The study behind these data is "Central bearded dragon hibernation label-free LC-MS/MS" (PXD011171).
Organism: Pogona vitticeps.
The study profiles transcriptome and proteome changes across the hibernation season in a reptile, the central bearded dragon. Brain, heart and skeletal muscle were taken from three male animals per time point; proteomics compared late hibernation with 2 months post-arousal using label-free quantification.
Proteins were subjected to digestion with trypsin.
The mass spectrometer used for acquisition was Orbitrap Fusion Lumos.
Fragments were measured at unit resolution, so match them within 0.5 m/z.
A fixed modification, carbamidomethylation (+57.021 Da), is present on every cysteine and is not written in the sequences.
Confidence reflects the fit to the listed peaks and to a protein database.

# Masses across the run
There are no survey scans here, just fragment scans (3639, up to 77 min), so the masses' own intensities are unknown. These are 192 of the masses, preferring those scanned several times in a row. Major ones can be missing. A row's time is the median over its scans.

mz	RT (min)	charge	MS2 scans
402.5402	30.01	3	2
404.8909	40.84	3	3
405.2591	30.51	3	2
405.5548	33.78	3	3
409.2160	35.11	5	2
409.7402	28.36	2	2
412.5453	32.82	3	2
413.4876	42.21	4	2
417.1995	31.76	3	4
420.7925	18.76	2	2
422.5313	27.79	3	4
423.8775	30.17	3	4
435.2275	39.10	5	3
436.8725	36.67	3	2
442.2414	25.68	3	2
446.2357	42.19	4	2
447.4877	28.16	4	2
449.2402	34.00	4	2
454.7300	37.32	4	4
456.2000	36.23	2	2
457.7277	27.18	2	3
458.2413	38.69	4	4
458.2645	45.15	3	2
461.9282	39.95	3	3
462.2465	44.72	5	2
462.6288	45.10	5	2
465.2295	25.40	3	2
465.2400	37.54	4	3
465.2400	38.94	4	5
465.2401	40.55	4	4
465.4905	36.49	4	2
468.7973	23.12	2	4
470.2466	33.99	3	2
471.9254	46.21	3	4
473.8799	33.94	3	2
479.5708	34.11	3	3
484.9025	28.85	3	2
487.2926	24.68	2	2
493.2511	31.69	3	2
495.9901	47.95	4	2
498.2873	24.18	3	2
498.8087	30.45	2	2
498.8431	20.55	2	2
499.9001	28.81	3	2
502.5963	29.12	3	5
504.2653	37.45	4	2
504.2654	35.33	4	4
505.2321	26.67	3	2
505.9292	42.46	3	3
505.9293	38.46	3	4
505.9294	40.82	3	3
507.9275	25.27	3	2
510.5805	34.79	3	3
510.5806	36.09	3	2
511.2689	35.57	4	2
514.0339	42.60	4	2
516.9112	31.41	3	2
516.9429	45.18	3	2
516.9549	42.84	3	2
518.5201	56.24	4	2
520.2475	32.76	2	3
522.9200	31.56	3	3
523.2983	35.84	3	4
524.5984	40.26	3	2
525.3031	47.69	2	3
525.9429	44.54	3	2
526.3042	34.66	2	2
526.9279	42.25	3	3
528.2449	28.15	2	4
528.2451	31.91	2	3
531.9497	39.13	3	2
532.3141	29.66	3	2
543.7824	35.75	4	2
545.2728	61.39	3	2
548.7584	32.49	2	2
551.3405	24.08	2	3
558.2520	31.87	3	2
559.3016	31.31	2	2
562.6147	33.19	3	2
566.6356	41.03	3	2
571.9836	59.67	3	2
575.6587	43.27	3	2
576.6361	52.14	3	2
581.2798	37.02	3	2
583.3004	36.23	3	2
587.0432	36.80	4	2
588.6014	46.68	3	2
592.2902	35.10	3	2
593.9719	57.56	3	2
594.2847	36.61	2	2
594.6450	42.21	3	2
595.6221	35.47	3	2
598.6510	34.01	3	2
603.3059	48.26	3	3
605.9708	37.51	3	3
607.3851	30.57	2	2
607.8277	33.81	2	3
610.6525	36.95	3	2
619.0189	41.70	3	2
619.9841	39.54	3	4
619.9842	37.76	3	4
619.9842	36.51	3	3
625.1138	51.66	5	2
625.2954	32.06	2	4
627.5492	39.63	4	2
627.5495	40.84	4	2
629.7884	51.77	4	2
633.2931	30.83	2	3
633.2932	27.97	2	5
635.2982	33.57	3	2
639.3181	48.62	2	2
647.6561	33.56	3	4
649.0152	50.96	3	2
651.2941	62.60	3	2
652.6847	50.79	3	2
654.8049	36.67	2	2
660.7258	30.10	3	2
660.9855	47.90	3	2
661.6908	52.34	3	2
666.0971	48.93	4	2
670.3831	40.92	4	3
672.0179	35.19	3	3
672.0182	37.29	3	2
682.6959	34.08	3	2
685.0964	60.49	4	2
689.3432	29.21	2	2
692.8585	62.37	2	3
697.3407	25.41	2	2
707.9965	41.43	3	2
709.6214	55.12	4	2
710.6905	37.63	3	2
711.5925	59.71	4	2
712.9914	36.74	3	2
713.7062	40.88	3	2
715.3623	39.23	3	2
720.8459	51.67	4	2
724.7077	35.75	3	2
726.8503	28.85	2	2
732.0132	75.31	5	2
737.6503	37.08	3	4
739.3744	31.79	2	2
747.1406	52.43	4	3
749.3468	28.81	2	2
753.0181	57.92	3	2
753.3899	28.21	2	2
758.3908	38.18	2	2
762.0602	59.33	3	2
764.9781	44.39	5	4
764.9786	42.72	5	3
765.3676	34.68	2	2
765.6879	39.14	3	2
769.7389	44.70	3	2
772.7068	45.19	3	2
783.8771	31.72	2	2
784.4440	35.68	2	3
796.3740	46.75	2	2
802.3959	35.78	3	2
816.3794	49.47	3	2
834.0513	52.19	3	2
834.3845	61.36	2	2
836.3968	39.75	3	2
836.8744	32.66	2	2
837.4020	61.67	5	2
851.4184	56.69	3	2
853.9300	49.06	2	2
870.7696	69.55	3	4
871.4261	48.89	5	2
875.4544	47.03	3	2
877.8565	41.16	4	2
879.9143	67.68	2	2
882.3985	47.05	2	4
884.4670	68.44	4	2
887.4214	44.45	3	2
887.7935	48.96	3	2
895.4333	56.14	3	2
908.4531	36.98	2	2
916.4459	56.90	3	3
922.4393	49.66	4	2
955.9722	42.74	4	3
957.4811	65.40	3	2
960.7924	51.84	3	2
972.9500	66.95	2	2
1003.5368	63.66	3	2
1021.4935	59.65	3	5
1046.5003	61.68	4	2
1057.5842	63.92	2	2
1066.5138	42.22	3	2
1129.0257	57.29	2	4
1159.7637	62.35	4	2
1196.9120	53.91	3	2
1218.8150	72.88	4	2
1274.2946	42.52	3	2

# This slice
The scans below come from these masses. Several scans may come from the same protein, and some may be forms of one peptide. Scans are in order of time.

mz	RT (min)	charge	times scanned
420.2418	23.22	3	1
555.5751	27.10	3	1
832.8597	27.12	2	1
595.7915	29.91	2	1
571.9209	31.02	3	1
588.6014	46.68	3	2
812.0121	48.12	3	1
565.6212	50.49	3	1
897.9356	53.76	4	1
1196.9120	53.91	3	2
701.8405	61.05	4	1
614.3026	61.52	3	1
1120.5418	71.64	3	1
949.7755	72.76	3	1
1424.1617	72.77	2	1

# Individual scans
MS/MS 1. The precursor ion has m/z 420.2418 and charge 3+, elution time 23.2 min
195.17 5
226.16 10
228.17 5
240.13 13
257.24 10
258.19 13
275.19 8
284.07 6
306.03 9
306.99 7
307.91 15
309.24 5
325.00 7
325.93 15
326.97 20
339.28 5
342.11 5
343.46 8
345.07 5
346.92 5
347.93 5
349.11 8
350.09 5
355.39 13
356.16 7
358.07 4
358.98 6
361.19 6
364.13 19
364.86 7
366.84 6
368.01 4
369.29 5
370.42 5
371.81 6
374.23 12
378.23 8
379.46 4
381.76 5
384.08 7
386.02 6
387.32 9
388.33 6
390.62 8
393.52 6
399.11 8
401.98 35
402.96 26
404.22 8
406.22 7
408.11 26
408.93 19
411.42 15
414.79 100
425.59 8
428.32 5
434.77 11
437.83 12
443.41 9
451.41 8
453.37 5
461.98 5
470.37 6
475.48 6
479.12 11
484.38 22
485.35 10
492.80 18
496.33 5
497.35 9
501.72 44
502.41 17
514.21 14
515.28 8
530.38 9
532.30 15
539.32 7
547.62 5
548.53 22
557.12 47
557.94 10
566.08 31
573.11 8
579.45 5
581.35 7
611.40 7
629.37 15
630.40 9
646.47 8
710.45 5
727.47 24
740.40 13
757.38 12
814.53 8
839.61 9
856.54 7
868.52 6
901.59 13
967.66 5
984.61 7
Suggested sequence: KQTSSPKQVQK
Probability: 0.99
Other contenders: -
Source protein: Myotilin isoform X1 (MYOT, A0ABM5FLE2)
Labelled peaks: 240.13 = b2-NH3, 257.24 = b2, 275.19 = y2, 374.23 = y3, 408.11 = y7++, 443.41 = b8++, 451.41 = y8++, 492.80 = b9++ or y9-H2O++, 501.72 = y9++, 502.41 = y4, 532.30 = b5, 557.12 = b10++, 566.08 = y10++, 629.37 = b6, 727.47 = y6, 757.38 = b7, 814.53 = y7, 901.59 = y8, 984.61 = b9

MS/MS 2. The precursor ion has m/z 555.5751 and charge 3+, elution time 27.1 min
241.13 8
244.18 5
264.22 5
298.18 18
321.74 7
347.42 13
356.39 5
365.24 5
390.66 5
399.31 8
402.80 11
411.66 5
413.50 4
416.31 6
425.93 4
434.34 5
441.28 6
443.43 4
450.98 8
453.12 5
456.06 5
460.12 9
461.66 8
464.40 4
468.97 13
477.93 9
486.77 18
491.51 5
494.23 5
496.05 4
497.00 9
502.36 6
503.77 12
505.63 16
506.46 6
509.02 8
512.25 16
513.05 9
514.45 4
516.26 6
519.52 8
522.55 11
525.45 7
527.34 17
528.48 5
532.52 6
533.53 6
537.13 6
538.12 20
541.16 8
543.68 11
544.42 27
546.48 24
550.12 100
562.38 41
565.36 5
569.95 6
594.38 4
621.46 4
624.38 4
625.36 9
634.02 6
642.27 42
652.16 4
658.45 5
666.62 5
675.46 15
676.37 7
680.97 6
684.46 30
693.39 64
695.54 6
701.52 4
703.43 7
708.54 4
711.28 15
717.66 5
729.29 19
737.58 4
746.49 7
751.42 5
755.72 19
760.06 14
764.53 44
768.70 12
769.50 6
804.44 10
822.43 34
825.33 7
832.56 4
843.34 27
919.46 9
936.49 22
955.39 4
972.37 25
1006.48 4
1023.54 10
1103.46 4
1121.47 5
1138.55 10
Suggested sequence: HCTQDSNEMTRTGK
Probability: 0.99
Other contenders: -
Source protein: Protein phosphatase 1 regulatory subunit 3A (PPP1R3A, A0A6J0TEA7)
Labelled peaks: 298.18 = b2, 347.42 = y6++, 399.31 = b3, 402.80 = y7-H2O++, 468.97 = y8++, 477.93 = b8-H2O++, 486.77 = b8++, 512.25 = y9++, 527.34 = b4, 528.48 = b4 13C, 562.38 = y5, 569.95 = y10++, 642.27 = b5, 675.46 = y12-H2O++ or y6-H2O, 680.97 = b11++, 684.46 = y12++, 693.39 = y6, 711.28 = b6-H2O, 729.29 = b6, 760.06 = b13++, 764.53 = y13++, 804.44 = y7-H2O, 822.43 = y7, 825.33 = b7-H2O, 843.34 = b7, 919.46 = y8-NH3, 936.49 = y8, 972.37 = b8, 1023.54 = y9, 1103.46 = b9, 1138.55 = y10

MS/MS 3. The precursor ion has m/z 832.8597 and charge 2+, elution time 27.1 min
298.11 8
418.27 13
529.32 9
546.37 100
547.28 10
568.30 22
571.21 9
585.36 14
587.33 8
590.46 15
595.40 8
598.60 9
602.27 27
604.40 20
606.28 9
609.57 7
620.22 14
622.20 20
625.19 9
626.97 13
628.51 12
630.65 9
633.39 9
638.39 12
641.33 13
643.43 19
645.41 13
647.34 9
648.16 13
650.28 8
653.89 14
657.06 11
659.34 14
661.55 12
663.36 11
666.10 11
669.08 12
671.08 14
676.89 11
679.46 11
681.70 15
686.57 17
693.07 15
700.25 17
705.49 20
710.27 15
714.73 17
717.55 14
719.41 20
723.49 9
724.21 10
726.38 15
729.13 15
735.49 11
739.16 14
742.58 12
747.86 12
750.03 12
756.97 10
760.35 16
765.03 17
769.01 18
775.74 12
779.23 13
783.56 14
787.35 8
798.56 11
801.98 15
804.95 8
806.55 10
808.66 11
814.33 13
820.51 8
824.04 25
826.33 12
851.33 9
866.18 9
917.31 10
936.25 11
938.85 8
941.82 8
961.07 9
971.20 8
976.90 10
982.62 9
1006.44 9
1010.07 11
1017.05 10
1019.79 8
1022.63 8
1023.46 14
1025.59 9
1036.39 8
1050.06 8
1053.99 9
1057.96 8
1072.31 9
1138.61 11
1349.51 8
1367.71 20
Same neutral mass as scan 2, in a different charge state and at about the same time. Recurring here: that scan's b2, b6, y8, y9 and y10.
Suggested sequence: HCTQDSNEMTRTGK
Probability: 0.90
Other contenders: -
Source protein: Protein phosphatase 1 regulatory subunit 3A (PPP1R3A, A0A6J0TEA7)
Labelled peaks: 298.11 = b2, 625.19 = b5-NH3, 729.13 = b6, 824.04 = p-H2O++, 936.25 = y8, 1023.46 = y9, 1138.61 = y10, 1349.51 = y12-H2O, 1367.71 = y12

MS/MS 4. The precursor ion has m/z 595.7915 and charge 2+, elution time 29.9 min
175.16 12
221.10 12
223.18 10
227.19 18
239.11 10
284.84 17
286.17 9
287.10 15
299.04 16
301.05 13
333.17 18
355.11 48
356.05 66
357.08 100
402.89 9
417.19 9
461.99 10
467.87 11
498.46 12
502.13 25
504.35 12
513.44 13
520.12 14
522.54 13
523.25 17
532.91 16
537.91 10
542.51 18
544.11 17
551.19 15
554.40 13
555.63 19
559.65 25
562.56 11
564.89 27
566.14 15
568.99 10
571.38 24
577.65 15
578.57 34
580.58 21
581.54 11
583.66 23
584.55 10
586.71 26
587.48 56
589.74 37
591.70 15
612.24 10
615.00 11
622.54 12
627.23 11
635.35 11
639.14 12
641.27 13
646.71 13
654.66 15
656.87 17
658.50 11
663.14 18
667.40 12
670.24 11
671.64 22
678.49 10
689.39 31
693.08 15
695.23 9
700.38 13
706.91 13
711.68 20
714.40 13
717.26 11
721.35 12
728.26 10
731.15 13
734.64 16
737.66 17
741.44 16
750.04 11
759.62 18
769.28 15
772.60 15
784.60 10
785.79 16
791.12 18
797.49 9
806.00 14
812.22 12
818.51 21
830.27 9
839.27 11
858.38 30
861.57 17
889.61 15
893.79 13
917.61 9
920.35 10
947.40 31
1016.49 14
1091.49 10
Suggested sequence: SREELNEGTR
Probability: 0.99
Other contenders: -
Source protein: Trimeric intracellular cation channel type A (TMEM38A, A0A6J0SKH7)
Labelled peaks: 175.16 = y1, 227.19 = b2-NH3, 333.17 = y3, 355.11 = b3-H2O, 356.05 = b3-NH3, 502.13 = b4, 586.71 = p-H2O++, 689.39 = y6, 818.51 = y7, 858.38 = b7, 947.40 = y8, 1016.49 = b9

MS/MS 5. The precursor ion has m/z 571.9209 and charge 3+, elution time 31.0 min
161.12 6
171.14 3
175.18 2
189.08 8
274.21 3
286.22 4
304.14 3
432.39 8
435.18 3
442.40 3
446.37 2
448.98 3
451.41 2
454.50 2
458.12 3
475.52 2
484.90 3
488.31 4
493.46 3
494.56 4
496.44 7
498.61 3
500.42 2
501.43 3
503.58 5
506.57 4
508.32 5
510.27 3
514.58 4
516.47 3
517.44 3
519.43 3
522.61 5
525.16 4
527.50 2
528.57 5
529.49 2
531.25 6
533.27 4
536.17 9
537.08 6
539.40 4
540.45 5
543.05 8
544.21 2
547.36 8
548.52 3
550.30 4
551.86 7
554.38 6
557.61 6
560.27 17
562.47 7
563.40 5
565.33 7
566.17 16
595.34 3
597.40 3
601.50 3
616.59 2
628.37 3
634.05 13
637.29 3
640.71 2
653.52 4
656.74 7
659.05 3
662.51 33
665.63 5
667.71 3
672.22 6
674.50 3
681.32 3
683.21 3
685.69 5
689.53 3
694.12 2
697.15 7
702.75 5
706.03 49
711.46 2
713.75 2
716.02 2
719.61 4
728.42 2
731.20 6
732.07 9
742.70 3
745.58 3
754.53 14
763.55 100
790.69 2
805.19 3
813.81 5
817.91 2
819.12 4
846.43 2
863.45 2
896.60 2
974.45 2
Suggested sequence: STDSGFQQGGSDSRER
Probability: 0.99
Other contenders: -
Source protein: Arf-GAP with coiled-coil, ANK repeat and PH domain-containing protein (ACAP2, A0ABM5G4E8)
Labelled peaks: 175.18 = y1, 189.08 = b2, 547.36 = y4, 548.52 = y4 13C, 560.27 = y10++, 566.17 = p-H2O+++, 595.34 = b6, 634.05 = y11++, 662.51 = y5 or y12++, 706.03 = y13++ or b14++, 754.53 = y14-H2O++, 763.55 = y14++, 863.45 = y8

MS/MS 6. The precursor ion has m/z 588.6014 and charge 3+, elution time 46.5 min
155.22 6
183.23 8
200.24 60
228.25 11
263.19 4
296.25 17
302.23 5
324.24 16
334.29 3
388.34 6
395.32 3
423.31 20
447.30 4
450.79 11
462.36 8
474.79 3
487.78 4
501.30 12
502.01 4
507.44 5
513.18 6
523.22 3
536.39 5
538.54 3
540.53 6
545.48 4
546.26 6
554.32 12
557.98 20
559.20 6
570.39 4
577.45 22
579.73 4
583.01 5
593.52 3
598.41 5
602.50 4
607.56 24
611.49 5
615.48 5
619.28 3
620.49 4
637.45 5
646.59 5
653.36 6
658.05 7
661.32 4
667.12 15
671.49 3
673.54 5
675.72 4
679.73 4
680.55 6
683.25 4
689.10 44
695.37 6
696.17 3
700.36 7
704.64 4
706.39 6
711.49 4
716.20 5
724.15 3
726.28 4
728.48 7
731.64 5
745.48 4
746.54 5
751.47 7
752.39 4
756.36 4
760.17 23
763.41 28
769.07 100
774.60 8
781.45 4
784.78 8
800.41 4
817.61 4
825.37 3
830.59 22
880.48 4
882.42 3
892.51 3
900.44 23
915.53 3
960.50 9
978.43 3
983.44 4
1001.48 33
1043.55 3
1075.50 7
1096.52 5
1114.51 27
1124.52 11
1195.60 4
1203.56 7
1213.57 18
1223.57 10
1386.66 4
Suggested sequence: NICYVITHGEDKEGE
Probability: 0.99
Other contenders: -
Source protein: Myosin regulatory light chain 11 (MYL11, A0A6J0V8L8)
Labelled peaks: 200.24 = a2, 228.25 = b2, 334.29 = y3, 388.34 = b3, 450.79 = y8++, 462.36 = y4, 501.30 = y9++ or b8++, 557.98 = y10++, 577.45 = y5, 607.56 = y11++, 689.10 = y12++, 706.39 = y6, 760.17 = y13-H2O++, 763.41 = y7 or b6, 769.07 = y13++, 900.44 = y8, 1001.48 = y9 or b8, 1114.51 = y10, 1213.57 = y11

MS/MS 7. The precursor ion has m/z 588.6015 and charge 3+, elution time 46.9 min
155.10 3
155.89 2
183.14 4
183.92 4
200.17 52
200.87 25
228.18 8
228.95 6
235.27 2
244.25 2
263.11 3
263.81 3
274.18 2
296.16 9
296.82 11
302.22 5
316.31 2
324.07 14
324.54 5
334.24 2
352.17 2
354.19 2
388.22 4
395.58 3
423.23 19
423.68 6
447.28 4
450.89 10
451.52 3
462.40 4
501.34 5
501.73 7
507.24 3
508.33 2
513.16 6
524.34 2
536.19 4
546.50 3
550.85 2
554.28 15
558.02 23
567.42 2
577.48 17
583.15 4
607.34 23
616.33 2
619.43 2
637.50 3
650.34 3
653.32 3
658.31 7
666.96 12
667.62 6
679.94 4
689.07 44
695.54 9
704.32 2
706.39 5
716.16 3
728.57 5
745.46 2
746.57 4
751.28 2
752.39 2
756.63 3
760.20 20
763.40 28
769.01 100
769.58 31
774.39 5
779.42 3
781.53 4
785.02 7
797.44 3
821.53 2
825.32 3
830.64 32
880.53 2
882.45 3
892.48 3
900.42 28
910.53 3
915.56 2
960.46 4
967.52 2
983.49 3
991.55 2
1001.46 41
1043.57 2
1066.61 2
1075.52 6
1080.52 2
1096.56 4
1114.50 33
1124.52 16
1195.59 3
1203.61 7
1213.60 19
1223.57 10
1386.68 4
Same precursor as scan 6 and at about the same time. Shared peaks include that scan's y8, y8++, y10, y10++, y11, y11++, y12++ and y13++.
Suggested sequence: NICYVITHGEDKEGE
Probability: 0.99
Other contenders: -
Source protein: Myosin regulatory light chain 11 (MYL11, A0A6J0V8L8)
Labelled peaks: 200.17 = a2, 228.18 = b2, 334.24 = y3, 388.22 = b3, 450.89 = y8++, 462.40 = y4, 558.02 = y10++, 577.48 = y5, 607.34 = y11++, 650.34 = b5, 689.07 = y12++, 706.39 = y6, 760.20 = y13-H2O++ or y13-NH3++, 763.40 = b6 or y7, 769.01 = y13++, 825.32 = y14++, 900.42 = y8, 1001.46 = y9, 1096.56 = y10-H2O, 1114.50 = y10, 1195.59 = y11-H2O, 1213.60 = y11

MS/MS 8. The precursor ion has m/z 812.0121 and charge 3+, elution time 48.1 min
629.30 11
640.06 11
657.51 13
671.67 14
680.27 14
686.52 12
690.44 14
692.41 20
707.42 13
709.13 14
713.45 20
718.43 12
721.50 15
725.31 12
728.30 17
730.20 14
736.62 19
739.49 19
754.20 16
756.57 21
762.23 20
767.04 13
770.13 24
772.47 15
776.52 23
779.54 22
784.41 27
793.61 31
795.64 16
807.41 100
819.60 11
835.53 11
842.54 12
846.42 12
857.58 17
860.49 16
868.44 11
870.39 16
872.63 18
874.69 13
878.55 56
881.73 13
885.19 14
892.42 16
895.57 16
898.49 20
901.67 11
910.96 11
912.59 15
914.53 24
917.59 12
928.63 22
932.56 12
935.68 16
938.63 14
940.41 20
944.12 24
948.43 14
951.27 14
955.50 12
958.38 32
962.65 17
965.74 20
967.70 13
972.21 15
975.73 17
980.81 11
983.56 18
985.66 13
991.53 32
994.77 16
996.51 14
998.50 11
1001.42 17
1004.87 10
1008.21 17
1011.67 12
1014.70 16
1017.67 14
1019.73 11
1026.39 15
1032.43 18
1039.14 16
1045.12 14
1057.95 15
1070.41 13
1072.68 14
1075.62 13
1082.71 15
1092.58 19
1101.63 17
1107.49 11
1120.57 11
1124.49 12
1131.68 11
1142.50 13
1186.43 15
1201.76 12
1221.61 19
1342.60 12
Suggested sequence: ADHNTGCDSPSAETLWNSSAEGK
Probability: 0.99
Other contenders: -
Source protein: Protein phosphatase 1 regulatory subunit 3A (PPP1R3A, A0A6J0TEA7)
Labelled peaks: 690.44 = y13++, 692.41 = y7, 878.55 = y8, 940.41 = b9-H2O, 948.43 = y18++, 958.38 = b9, 991.53 = y9, 1092.58 = y10, 1124.49 = y21++ or b11-H2O, 1142.50 = b11, 1221.61 = y11, 1342.60 = b13

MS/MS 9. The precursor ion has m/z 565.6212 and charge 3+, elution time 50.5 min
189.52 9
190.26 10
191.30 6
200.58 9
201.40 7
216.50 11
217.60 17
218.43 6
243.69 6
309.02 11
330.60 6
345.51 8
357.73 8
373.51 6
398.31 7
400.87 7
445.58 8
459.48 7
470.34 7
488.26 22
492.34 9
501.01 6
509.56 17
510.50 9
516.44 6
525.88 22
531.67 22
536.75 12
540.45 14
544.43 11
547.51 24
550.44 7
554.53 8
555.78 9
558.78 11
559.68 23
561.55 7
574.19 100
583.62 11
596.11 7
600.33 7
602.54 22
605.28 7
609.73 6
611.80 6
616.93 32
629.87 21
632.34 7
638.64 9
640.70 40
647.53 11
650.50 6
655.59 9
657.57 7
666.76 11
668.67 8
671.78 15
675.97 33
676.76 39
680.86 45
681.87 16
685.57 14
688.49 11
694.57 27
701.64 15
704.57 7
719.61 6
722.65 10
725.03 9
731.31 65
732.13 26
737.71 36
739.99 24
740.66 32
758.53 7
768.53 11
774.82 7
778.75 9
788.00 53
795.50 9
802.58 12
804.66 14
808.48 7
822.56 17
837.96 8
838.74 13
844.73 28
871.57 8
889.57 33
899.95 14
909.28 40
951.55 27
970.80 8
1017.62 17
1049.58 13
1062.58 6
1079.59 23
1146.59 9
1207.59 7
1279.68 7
Suggested sequence: SEQASIQEKFFQPR
Probability: 0.99
Other contenders: -
Source protein: Myotilin isoform X1 (MYOT, A0ABM5FLE2)
Labelled peaks: 540.45 = y8++, 547.51 = y4, 640.70 = y10++, 675.97 = y11++, 694.57 = y5, 739.99 = y12++, 804.66 = y13++, 822.56 = y6, 951.55 = y7, 1079.59 = y8, 1279.68 = y10

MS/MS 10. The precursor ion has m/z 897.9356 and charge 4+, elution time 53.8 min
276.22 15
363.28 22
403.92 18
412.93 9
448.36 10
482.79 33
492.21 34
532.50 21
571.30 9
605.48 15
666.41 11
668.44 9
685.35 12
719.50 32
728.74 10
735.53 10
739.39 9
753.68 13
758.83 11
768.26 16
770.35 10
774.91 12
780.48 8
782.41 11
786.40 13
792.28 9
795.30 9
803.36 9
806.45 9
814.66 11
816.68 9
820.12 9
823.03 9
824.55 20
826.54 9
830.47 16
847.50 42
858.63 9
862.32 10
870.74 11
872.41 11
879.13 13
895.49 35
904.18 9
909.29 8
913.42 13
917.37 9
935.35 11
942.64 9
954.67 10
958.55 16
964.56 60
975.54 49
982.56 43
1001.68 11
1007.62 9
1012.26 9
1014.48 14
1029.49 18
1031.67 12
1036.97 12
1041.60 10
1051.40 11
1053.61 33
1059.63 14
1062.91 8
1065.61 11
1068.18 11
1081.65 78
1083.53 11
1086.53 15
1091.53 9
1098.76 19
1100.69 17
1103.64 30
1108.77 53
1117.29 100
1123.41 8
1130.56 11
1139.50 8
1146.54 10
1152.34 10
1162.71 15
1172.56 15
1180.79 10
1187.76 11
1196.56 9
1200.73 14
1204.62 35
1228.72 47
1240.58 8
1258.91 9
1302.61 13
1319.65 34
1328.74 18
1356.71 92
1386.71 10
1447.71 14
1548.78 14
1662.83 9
Suggested sequence: RLLGPESAASVFQPQSEENTQDTQQQNLESTR
Probability: 0.99
Other contenders: -
Source protein: Myotilin isoform X1 (MYOT, A0ABM5FLE2)
Labelled peaks: 276.22 = y2, 363.28 = y3, 412.93 = b8++, 448.36 = b9++, 492.21 = y4, 605.48 = y5, 666.41 = b6, 719.50 = y6, 774.91 = y13++, 824.55 = b8, 830.47 = y7-NH3, 847.50 = y7, 895.49 = b9, 958.55 = y8-NH3, 975.54 = y8, 982.56 = b10, 1053.61 = a11, 1081.65 = b11, 1086.53 = y9-NH3, 1103.64 = y9, 1117.29 = y19++, 1200.73 = a12, 1204.62 = y10, 1228.72 = b12, 1302.61 = y11-NH3, 1319.65 = y11, 1328.74 = a13, 1356.71 = b13, 1447.71 = y12, 1548.78 = y13, 1662.83 = y14

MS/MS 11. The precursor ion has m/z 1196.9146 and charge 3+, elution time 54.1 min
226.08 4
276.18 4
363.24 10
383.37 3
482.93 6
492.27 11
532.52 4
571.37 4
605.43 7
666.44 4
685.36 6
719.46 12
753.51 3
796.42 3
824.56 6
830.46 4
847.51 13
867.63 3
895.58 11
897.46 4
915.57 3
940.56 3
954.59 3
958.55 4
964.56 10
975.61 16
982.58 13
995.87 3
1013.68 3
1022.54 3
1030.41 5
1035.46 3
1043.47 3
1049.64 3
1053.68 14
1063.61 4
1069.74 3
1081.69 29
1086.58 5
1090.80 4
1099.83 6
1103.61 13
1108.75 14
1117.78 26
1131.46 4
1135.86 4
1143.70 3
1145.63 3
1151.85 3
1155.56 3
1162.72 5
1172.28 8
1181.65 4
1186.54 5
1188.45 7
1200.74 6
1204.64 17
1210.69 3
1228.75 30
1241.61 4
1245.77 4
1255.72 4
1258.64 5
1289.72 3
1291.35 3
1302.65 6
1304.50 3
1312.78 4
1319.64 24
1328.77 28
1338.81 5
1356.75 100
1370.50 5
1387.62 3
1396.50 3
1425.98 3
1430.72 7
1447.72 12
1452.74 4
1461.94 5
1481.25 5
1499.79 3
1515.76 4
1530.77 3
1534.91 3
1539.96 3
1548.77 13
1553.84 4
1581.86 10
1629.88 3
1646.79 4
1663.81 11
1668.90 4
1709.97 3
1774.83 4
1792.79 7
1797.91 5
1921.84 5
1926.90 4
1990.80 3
The same neutral mass as scan 10, in a different charge state and at about the same time. Recurring here: scan 10's y6, y7, y8, y9, y10, y11, y12 and y13.
Suggested sequence: RLLGPESAASVFQPQSEENTQDTQQQNLESTR
Probability: 0.99
Other contenders: -
Source protein: Myotilin isoform X1 (MYOT, A0ABM5FLE2)
Labelled peaks: 276.18 = y2, 363.24 = y3, 383.37 = b3, 492.27 = y4, 605.43 = y5, 666.44 = b6, 719.46 = y6, 753.51 = b7, 824.56 = b8, 830.46 = y7-NH3, 847.51 = y7, 895.58 = b9, 954.59 = a10, 958.55 = y8-NH3, 975.61 = y8, 982.58 = b10, 1053.68 = a11, 1063.61 = b11-H2O, 1081.69 = b11, 1086.58 = y9-NH3, 1103.61 = y9, 1108.75 = y19-NH3++, 1200.74 = a12, 1204.64 = y10, 1210.69 = b12-H2O, 1228.75 = b12, 1302.65 = y11-NH3, 1319.64 = y11, 1328.77 = a13, 1356.75 = b13, 1430.72 = y12-NH3, 1447.72 = y12, 1530.77 = y13-H2O, 1548.77 = y13, 1553.84 = a15, 1581.86 = b15, 1668.90 = b16, 1774.83 = y15-NH3, 1797.91 = b17, 1926.90 = b18

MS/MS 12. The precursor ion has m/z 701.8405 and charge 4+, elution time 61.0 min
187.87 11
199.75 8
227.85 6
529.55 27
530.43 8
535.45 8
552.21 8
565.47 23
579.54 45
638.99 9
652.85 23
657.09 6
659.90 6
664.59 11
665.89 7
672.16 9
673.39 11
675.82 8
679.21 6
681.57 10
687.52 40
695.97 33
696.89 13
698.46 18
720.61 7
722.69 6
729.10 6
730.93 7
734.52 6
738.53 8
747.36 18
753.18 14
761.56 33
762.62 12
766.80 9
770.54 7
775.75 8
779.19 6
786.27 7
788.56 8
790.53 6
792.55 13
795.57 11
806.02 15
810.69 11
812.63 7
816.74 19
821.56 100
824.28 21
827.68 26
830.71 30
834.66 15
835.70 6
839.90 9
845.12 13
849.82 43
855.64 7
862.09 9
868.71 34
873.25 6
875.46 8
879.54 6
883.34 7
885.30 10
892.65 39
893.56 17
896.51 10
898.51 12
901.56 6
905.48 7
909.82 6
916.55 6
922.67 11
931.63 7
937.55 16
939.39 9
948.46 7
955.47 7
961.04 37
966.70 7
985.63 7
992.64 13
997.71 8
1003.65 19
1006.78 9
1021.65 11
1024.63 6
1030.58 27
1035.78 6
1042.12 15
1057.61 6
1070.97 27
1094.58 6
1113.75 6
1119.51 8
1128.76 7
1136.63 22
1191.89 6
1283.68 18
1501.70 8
Suggested sequence: RRAAAEGGSSNVFSMFDQTQIQEFK
Probability: 0.99
Other contenders: -
Source protein: Myosin regulatory light chain 11 (MYL11, A0A6J0V8L8)
Labelled peaks: 529.55 = b11++, 664.59 = y5, 695.97 = b14++, 761.56 = b15++, 792.55 = y6, 875.46 = y7-H2O, 892.65 = b17++, 922.67 = y15-H2O++, 931.63 = y15++, 1003.65 = y8-H2O, 1021.65 = y8, 1057.61 = b11, 1070.97 = b20++, 1136.63 = y9, 1191.89 = b22++, 1283.68 = y10, 1501.70 = y12

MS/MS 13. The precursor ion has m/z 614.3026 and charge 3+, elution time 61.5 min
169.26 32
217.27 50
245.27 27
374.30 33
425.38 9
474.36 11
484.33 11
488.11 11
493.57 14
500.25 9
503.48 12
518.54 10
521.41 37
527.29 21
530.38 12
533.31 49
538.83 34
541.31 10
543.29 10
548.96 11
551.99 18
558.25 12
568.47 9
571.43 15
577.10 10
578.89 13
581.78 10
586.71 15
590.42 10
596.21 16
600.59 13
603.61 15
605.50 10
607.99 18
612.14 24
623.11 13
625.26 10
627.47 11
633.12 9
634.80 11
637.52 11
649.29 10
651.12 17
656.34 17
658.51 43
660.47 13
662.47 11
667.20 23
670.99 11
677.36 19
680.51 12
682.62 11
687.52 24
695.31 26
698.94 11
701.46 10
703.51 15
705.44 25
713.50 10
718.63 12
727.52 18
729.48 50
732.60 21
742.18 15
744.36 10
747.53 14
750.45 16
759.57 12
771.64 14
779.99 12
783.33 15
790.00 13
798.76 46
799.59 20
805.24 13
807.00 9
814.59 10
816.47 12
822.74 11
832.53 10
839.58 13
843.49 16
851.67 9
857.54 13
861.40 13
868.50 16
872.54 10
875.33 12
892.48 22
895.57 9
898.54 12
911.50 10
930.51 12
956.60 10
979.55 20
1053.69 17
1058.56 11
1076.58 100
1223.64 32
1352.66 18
Suggested sequence: LMPFEFPSYASSHLSK
Probability: 0.99
Other contenders: -
Source protein: Peripheral myelin protein 22 (PMP22, A0A6J0UD61)
Labelled peaks: 217.27 = a2, 245.27 = b2, 484.33 = y4, 533.31 = y14+++, 538.83 = y10++, 571.43 = y5, 658.51 = y6, 729.48 = y7, 750.45 = y13++, 798.76 = y14++, 892.48 = y8, 979.55 = y9, 1076.58 = y10, 1223.64 = y11, 1352.66 = y12

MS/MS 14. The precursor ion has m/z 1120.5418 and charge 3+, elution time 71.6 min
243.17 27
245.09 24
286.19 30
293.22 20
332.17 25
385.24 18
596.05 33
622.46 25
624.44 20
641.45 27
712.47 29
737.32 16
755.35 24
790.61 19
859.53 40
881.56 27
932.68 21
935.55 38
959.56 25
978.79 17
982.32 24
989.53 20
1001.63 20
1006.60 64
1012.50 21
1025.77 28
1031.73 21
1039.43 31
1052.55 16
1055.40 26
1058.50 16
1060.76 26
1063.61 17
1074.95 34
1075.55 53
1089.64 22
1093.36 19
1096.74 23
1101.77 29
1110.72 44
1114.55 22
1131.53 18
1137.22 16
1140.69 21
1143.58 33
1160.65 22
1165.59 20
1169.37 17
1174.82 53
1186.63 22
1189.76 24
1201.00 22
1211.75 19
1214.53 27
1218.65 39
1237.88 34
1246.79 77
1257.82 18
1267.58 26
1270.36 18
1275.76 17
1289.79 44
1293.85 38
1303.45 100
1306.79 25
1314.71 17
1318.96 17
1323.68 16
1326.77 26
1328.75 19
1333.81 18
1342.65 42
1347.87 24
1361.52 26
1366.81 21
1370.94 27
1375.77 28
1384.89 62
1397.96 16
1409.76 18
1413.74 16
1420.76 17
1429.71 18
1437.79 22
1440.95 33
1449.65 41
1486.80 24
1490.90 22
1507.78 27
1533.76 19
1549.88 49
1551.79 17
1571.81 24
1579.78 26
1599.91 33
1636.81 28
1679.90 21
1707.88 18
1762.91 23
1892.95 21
Suggested sequence: GLDVKQAFFPDEGEFQRLAAQSGLYESDEL
Probability: 0.99
Other contenders: -
Source protein: Myotilin isoform X1 (MYOT, A0ABM5FLE2)
Labelled peaks: 243.17 = y2-H2O, 286.19 = b3, 385.24 = b4, 624.44 = b6-NH3, 641.45 = b6, 712.47 = b7, 737.32 = y6-H2O, 755.35 = y6, 859.53 = b8, 978.79 = y17++, 989.53 = b9-NH3, 1006.60 = b9, 1012.50 = y9, 1025.77 = y27+++, 1039.43 = b18++, 1074.95 = b19++, 1101.77 = b20-H2O++ or y29+++, 1110.72 = b20++, 1114.55 = p-H2O+++, 1140.69 = y10, 1174.82 = b21++, 1218.65 = b11, 1237.88 = b23-H2O++, 1246.79 = b23++, 1303.45 = b24++, 1375.77 = b25-H2O++, 1384.89 = b25++, 1449.65 = b26++, 1533.76 = b14, 1551.79 = y14, 1679.90 = y15

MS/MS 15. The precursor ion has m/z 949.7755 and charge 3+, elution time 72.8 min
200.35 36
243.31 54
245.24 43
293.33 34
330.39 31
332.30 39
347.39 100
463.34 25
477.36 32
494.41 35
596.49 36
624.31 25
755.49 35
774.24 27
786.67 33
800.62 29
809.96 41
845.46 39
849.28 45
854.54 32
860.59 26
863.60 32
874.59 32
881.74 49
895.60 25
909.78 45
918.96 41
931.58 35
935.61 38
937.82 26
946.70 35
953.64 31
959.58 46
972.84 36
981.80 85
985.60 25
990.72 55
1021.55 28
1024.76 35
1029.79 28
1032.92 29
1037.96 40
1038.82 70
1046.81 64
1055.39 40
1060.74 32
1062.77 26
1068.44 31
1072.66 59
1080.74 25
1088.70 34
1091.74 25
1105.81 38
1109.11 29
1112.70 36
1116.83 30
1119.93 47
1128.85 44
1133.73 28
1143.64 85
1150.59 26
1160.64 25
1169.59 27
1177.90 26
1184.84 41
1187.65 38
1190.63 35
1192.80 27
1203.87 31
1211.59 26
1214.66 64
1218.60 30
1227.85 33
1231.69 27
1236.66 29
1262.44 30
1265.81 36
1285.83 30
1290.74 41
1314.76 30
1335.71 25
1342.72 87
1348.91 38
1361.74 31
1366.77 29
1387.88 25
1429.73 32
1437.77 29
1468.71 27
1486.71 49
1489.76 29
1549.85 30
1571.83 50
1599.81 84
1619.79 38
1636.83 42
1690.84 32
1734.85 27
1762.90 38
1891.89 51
Relative to scan 14, the neutral mass is about 512.30 Da lighter. The peaks in common include scan 14's y6. Shifted by that mass, divided by the ion's charge: that scan's b9 to 494.41 (b4 here), b14 to 1021.55 (b9 here), b20++ to 854.54 (b15++ here), b23++ to 990.72 (b18++ here), b24++ to 1046.81 (b19++ here).
Suggested sequence: QAFFPDEGEFQRLAAQSGLYESDEL
Probability: 0.90
Other contenders: -
Source protein: Myotilin isoform X1 (MYOT, A0ABM5FLE2)
Labelled peaks: 463.34 = y4, 494.41 = b4, 755.49 = y6, 774.24 = b13-H2O++, 854.54 = b15++, 990.72 = b18++, 1021.55 = b9, 1046.81 = b19++, 1062.77 = y19-H2O++, 1128.85 = b20++ or y20++, 1150.59 = b10-H2O, 1177.90 = y21++, 1211.59 = y11, 1236.66 = b22++, 1636.83 = b14

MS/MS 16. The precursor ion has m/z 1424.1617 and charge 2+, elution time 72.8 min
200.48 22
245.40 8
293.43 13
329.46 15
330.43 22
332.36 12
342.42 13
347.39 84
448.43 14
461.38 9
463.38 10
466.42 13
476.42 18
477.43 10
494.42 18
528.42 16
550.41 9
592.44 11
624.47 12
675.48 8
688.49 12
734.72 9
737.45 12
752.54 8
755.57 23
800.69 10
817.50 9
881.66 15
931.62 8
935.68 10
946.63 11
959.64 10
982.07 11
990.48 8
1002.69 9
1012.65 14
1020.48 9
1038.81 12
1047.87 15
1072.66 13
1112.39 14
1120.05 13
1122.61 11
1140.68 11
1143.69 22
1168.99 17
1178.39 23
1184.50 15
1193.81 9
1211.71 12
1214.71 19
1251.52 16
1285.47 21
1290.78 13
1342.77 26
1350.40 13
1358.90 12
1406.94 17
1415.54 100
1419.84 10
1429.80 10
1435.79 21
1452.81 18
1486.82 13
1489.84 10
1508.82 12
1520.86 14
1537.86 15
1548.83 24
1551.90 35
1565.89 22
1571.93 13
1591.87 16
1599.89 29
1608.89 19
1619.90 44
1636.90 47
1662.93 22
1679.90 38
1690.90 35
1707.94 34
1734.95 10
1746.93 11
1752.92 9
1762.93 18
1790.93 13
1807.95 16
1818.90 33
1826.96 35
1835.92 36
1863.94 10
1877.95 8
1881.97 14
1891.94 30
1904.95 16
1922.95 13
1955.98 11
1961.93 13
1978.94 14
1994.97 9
The same neutral mass as scan 15, in a different charge state and at about the same time. Shared peaks include that scan's b4, b14, y4, y6 and y11.
Suggested sequence: QAFFPDEGEFQRLAAQSGLYESDEL
Probability: 0.99
Other contenders: -
Source protein: Myotilin isoform X1 (MYOT, A0ABM5FLE2)
Labelled peaks: 347.39 = b3, 463.38 = y4, 466.42 = a4, 476.42 = b4-H2O, 494.42 = b4, 592.44 = y5, 688.49 = b6-H2O, 737.45 = y6-H2O, 755.57 = y6, 817.50 = b7-H2O, 1012.65 = y9, 1122.61 = y10-H2O, 1140.68 = y10, 1211.71 = y11, 1358.90 = b24++, 1415.54 = p-H2O++, 1435.79 = b12-NH3, 1452.81 = b12, 1537.86 = a13, 1548.83 = b13-NH3, 1551.90 = y14, 1565.89 = b13, 1608.89 = a14, 1619.90 = b14-NH3, 1636.90 = b14, 1662.93 = y15-NH3, 1679.90 = y15, 1690.90 = b15-NH3, 1707.94 = b15, 1807.95 = a16, 1818.90 = b16-NH3, 1826.96 = y16, 1835.92 = b16, 1904.95 = b17-H2O, 1922.95 = b17, 1955.98 = y17

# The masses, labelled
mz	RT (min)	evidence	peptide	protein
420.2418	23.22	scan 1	KQTSSPKQVQK	MYOT
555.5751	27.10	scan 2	HCTQDSNEMTRTGK	PPP1R3A
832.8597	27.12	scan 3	HCTQDSNEMTRTGK	PPP1R3A
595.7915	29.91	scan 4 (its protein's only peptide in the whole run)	SREELNEGTR	TMEM38A (rests on one peptide)
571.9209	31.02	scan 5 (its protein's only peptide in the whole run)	STDSGFQQGGSDSRER	ACAP2 (rests on one peptide)
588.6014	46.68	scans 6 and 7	NICYVITHGEDKEGE	MYL11
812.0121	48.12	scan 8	ADHNTGCDSPSAETLWNSSAEGK	PPP1R3A
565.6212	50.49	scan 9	SEQASIQEKFFQPR	MYOT
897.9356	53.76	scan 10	RLLGPESAASVFQPQSEENTQDTQQQNLESTR	MYOT
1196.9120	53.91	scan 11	RLLGPESAASVFQPQSEENTQDTQQQNLESTR	MYOT
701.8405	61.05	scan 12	RRAAAEGGSSNVFSMFDQTQIQEFK	MYL11
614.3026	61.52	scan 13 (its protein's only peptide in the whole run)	LMPFEFPSYASSHLSK	PMP22 (rests on one peptide)
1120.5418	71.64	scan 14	GLDVKQAFFPDEGEFQRLAAQSGLYESDEL	MYOT
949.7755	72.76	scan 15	QAFFPDEGEFQRLAAQSGLYESDEL	MYOT
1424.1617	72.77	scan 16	QAFFPDEGEFQRLAAQSGLYESDEL	MYOT

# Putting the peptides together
- Scans 1, 9, 10, 11, 14, 15 and 16: 5 peptides of Myotilin isoform X1 (MYOT, A0ABM5FLE2). These scans cover residues 273-283, 327-358, 377-390 and 609-638 of its 638 residues.
- Scans 2, 3 and 8: 2 peptides of Protein phosphatase 1 regulatory subunit 3A (PPP1R3A, A0A6J0TEA7). These scans cover residues 637-650 and 981-1003 of its 1264 residues.
- Scans 6, 7 and 12: 2 peptides of Myosin regulatory light chain 11 (MYL11, A0A6J0V8L8). These scans cover residues 8-32 and 156-170 of its 170 residues.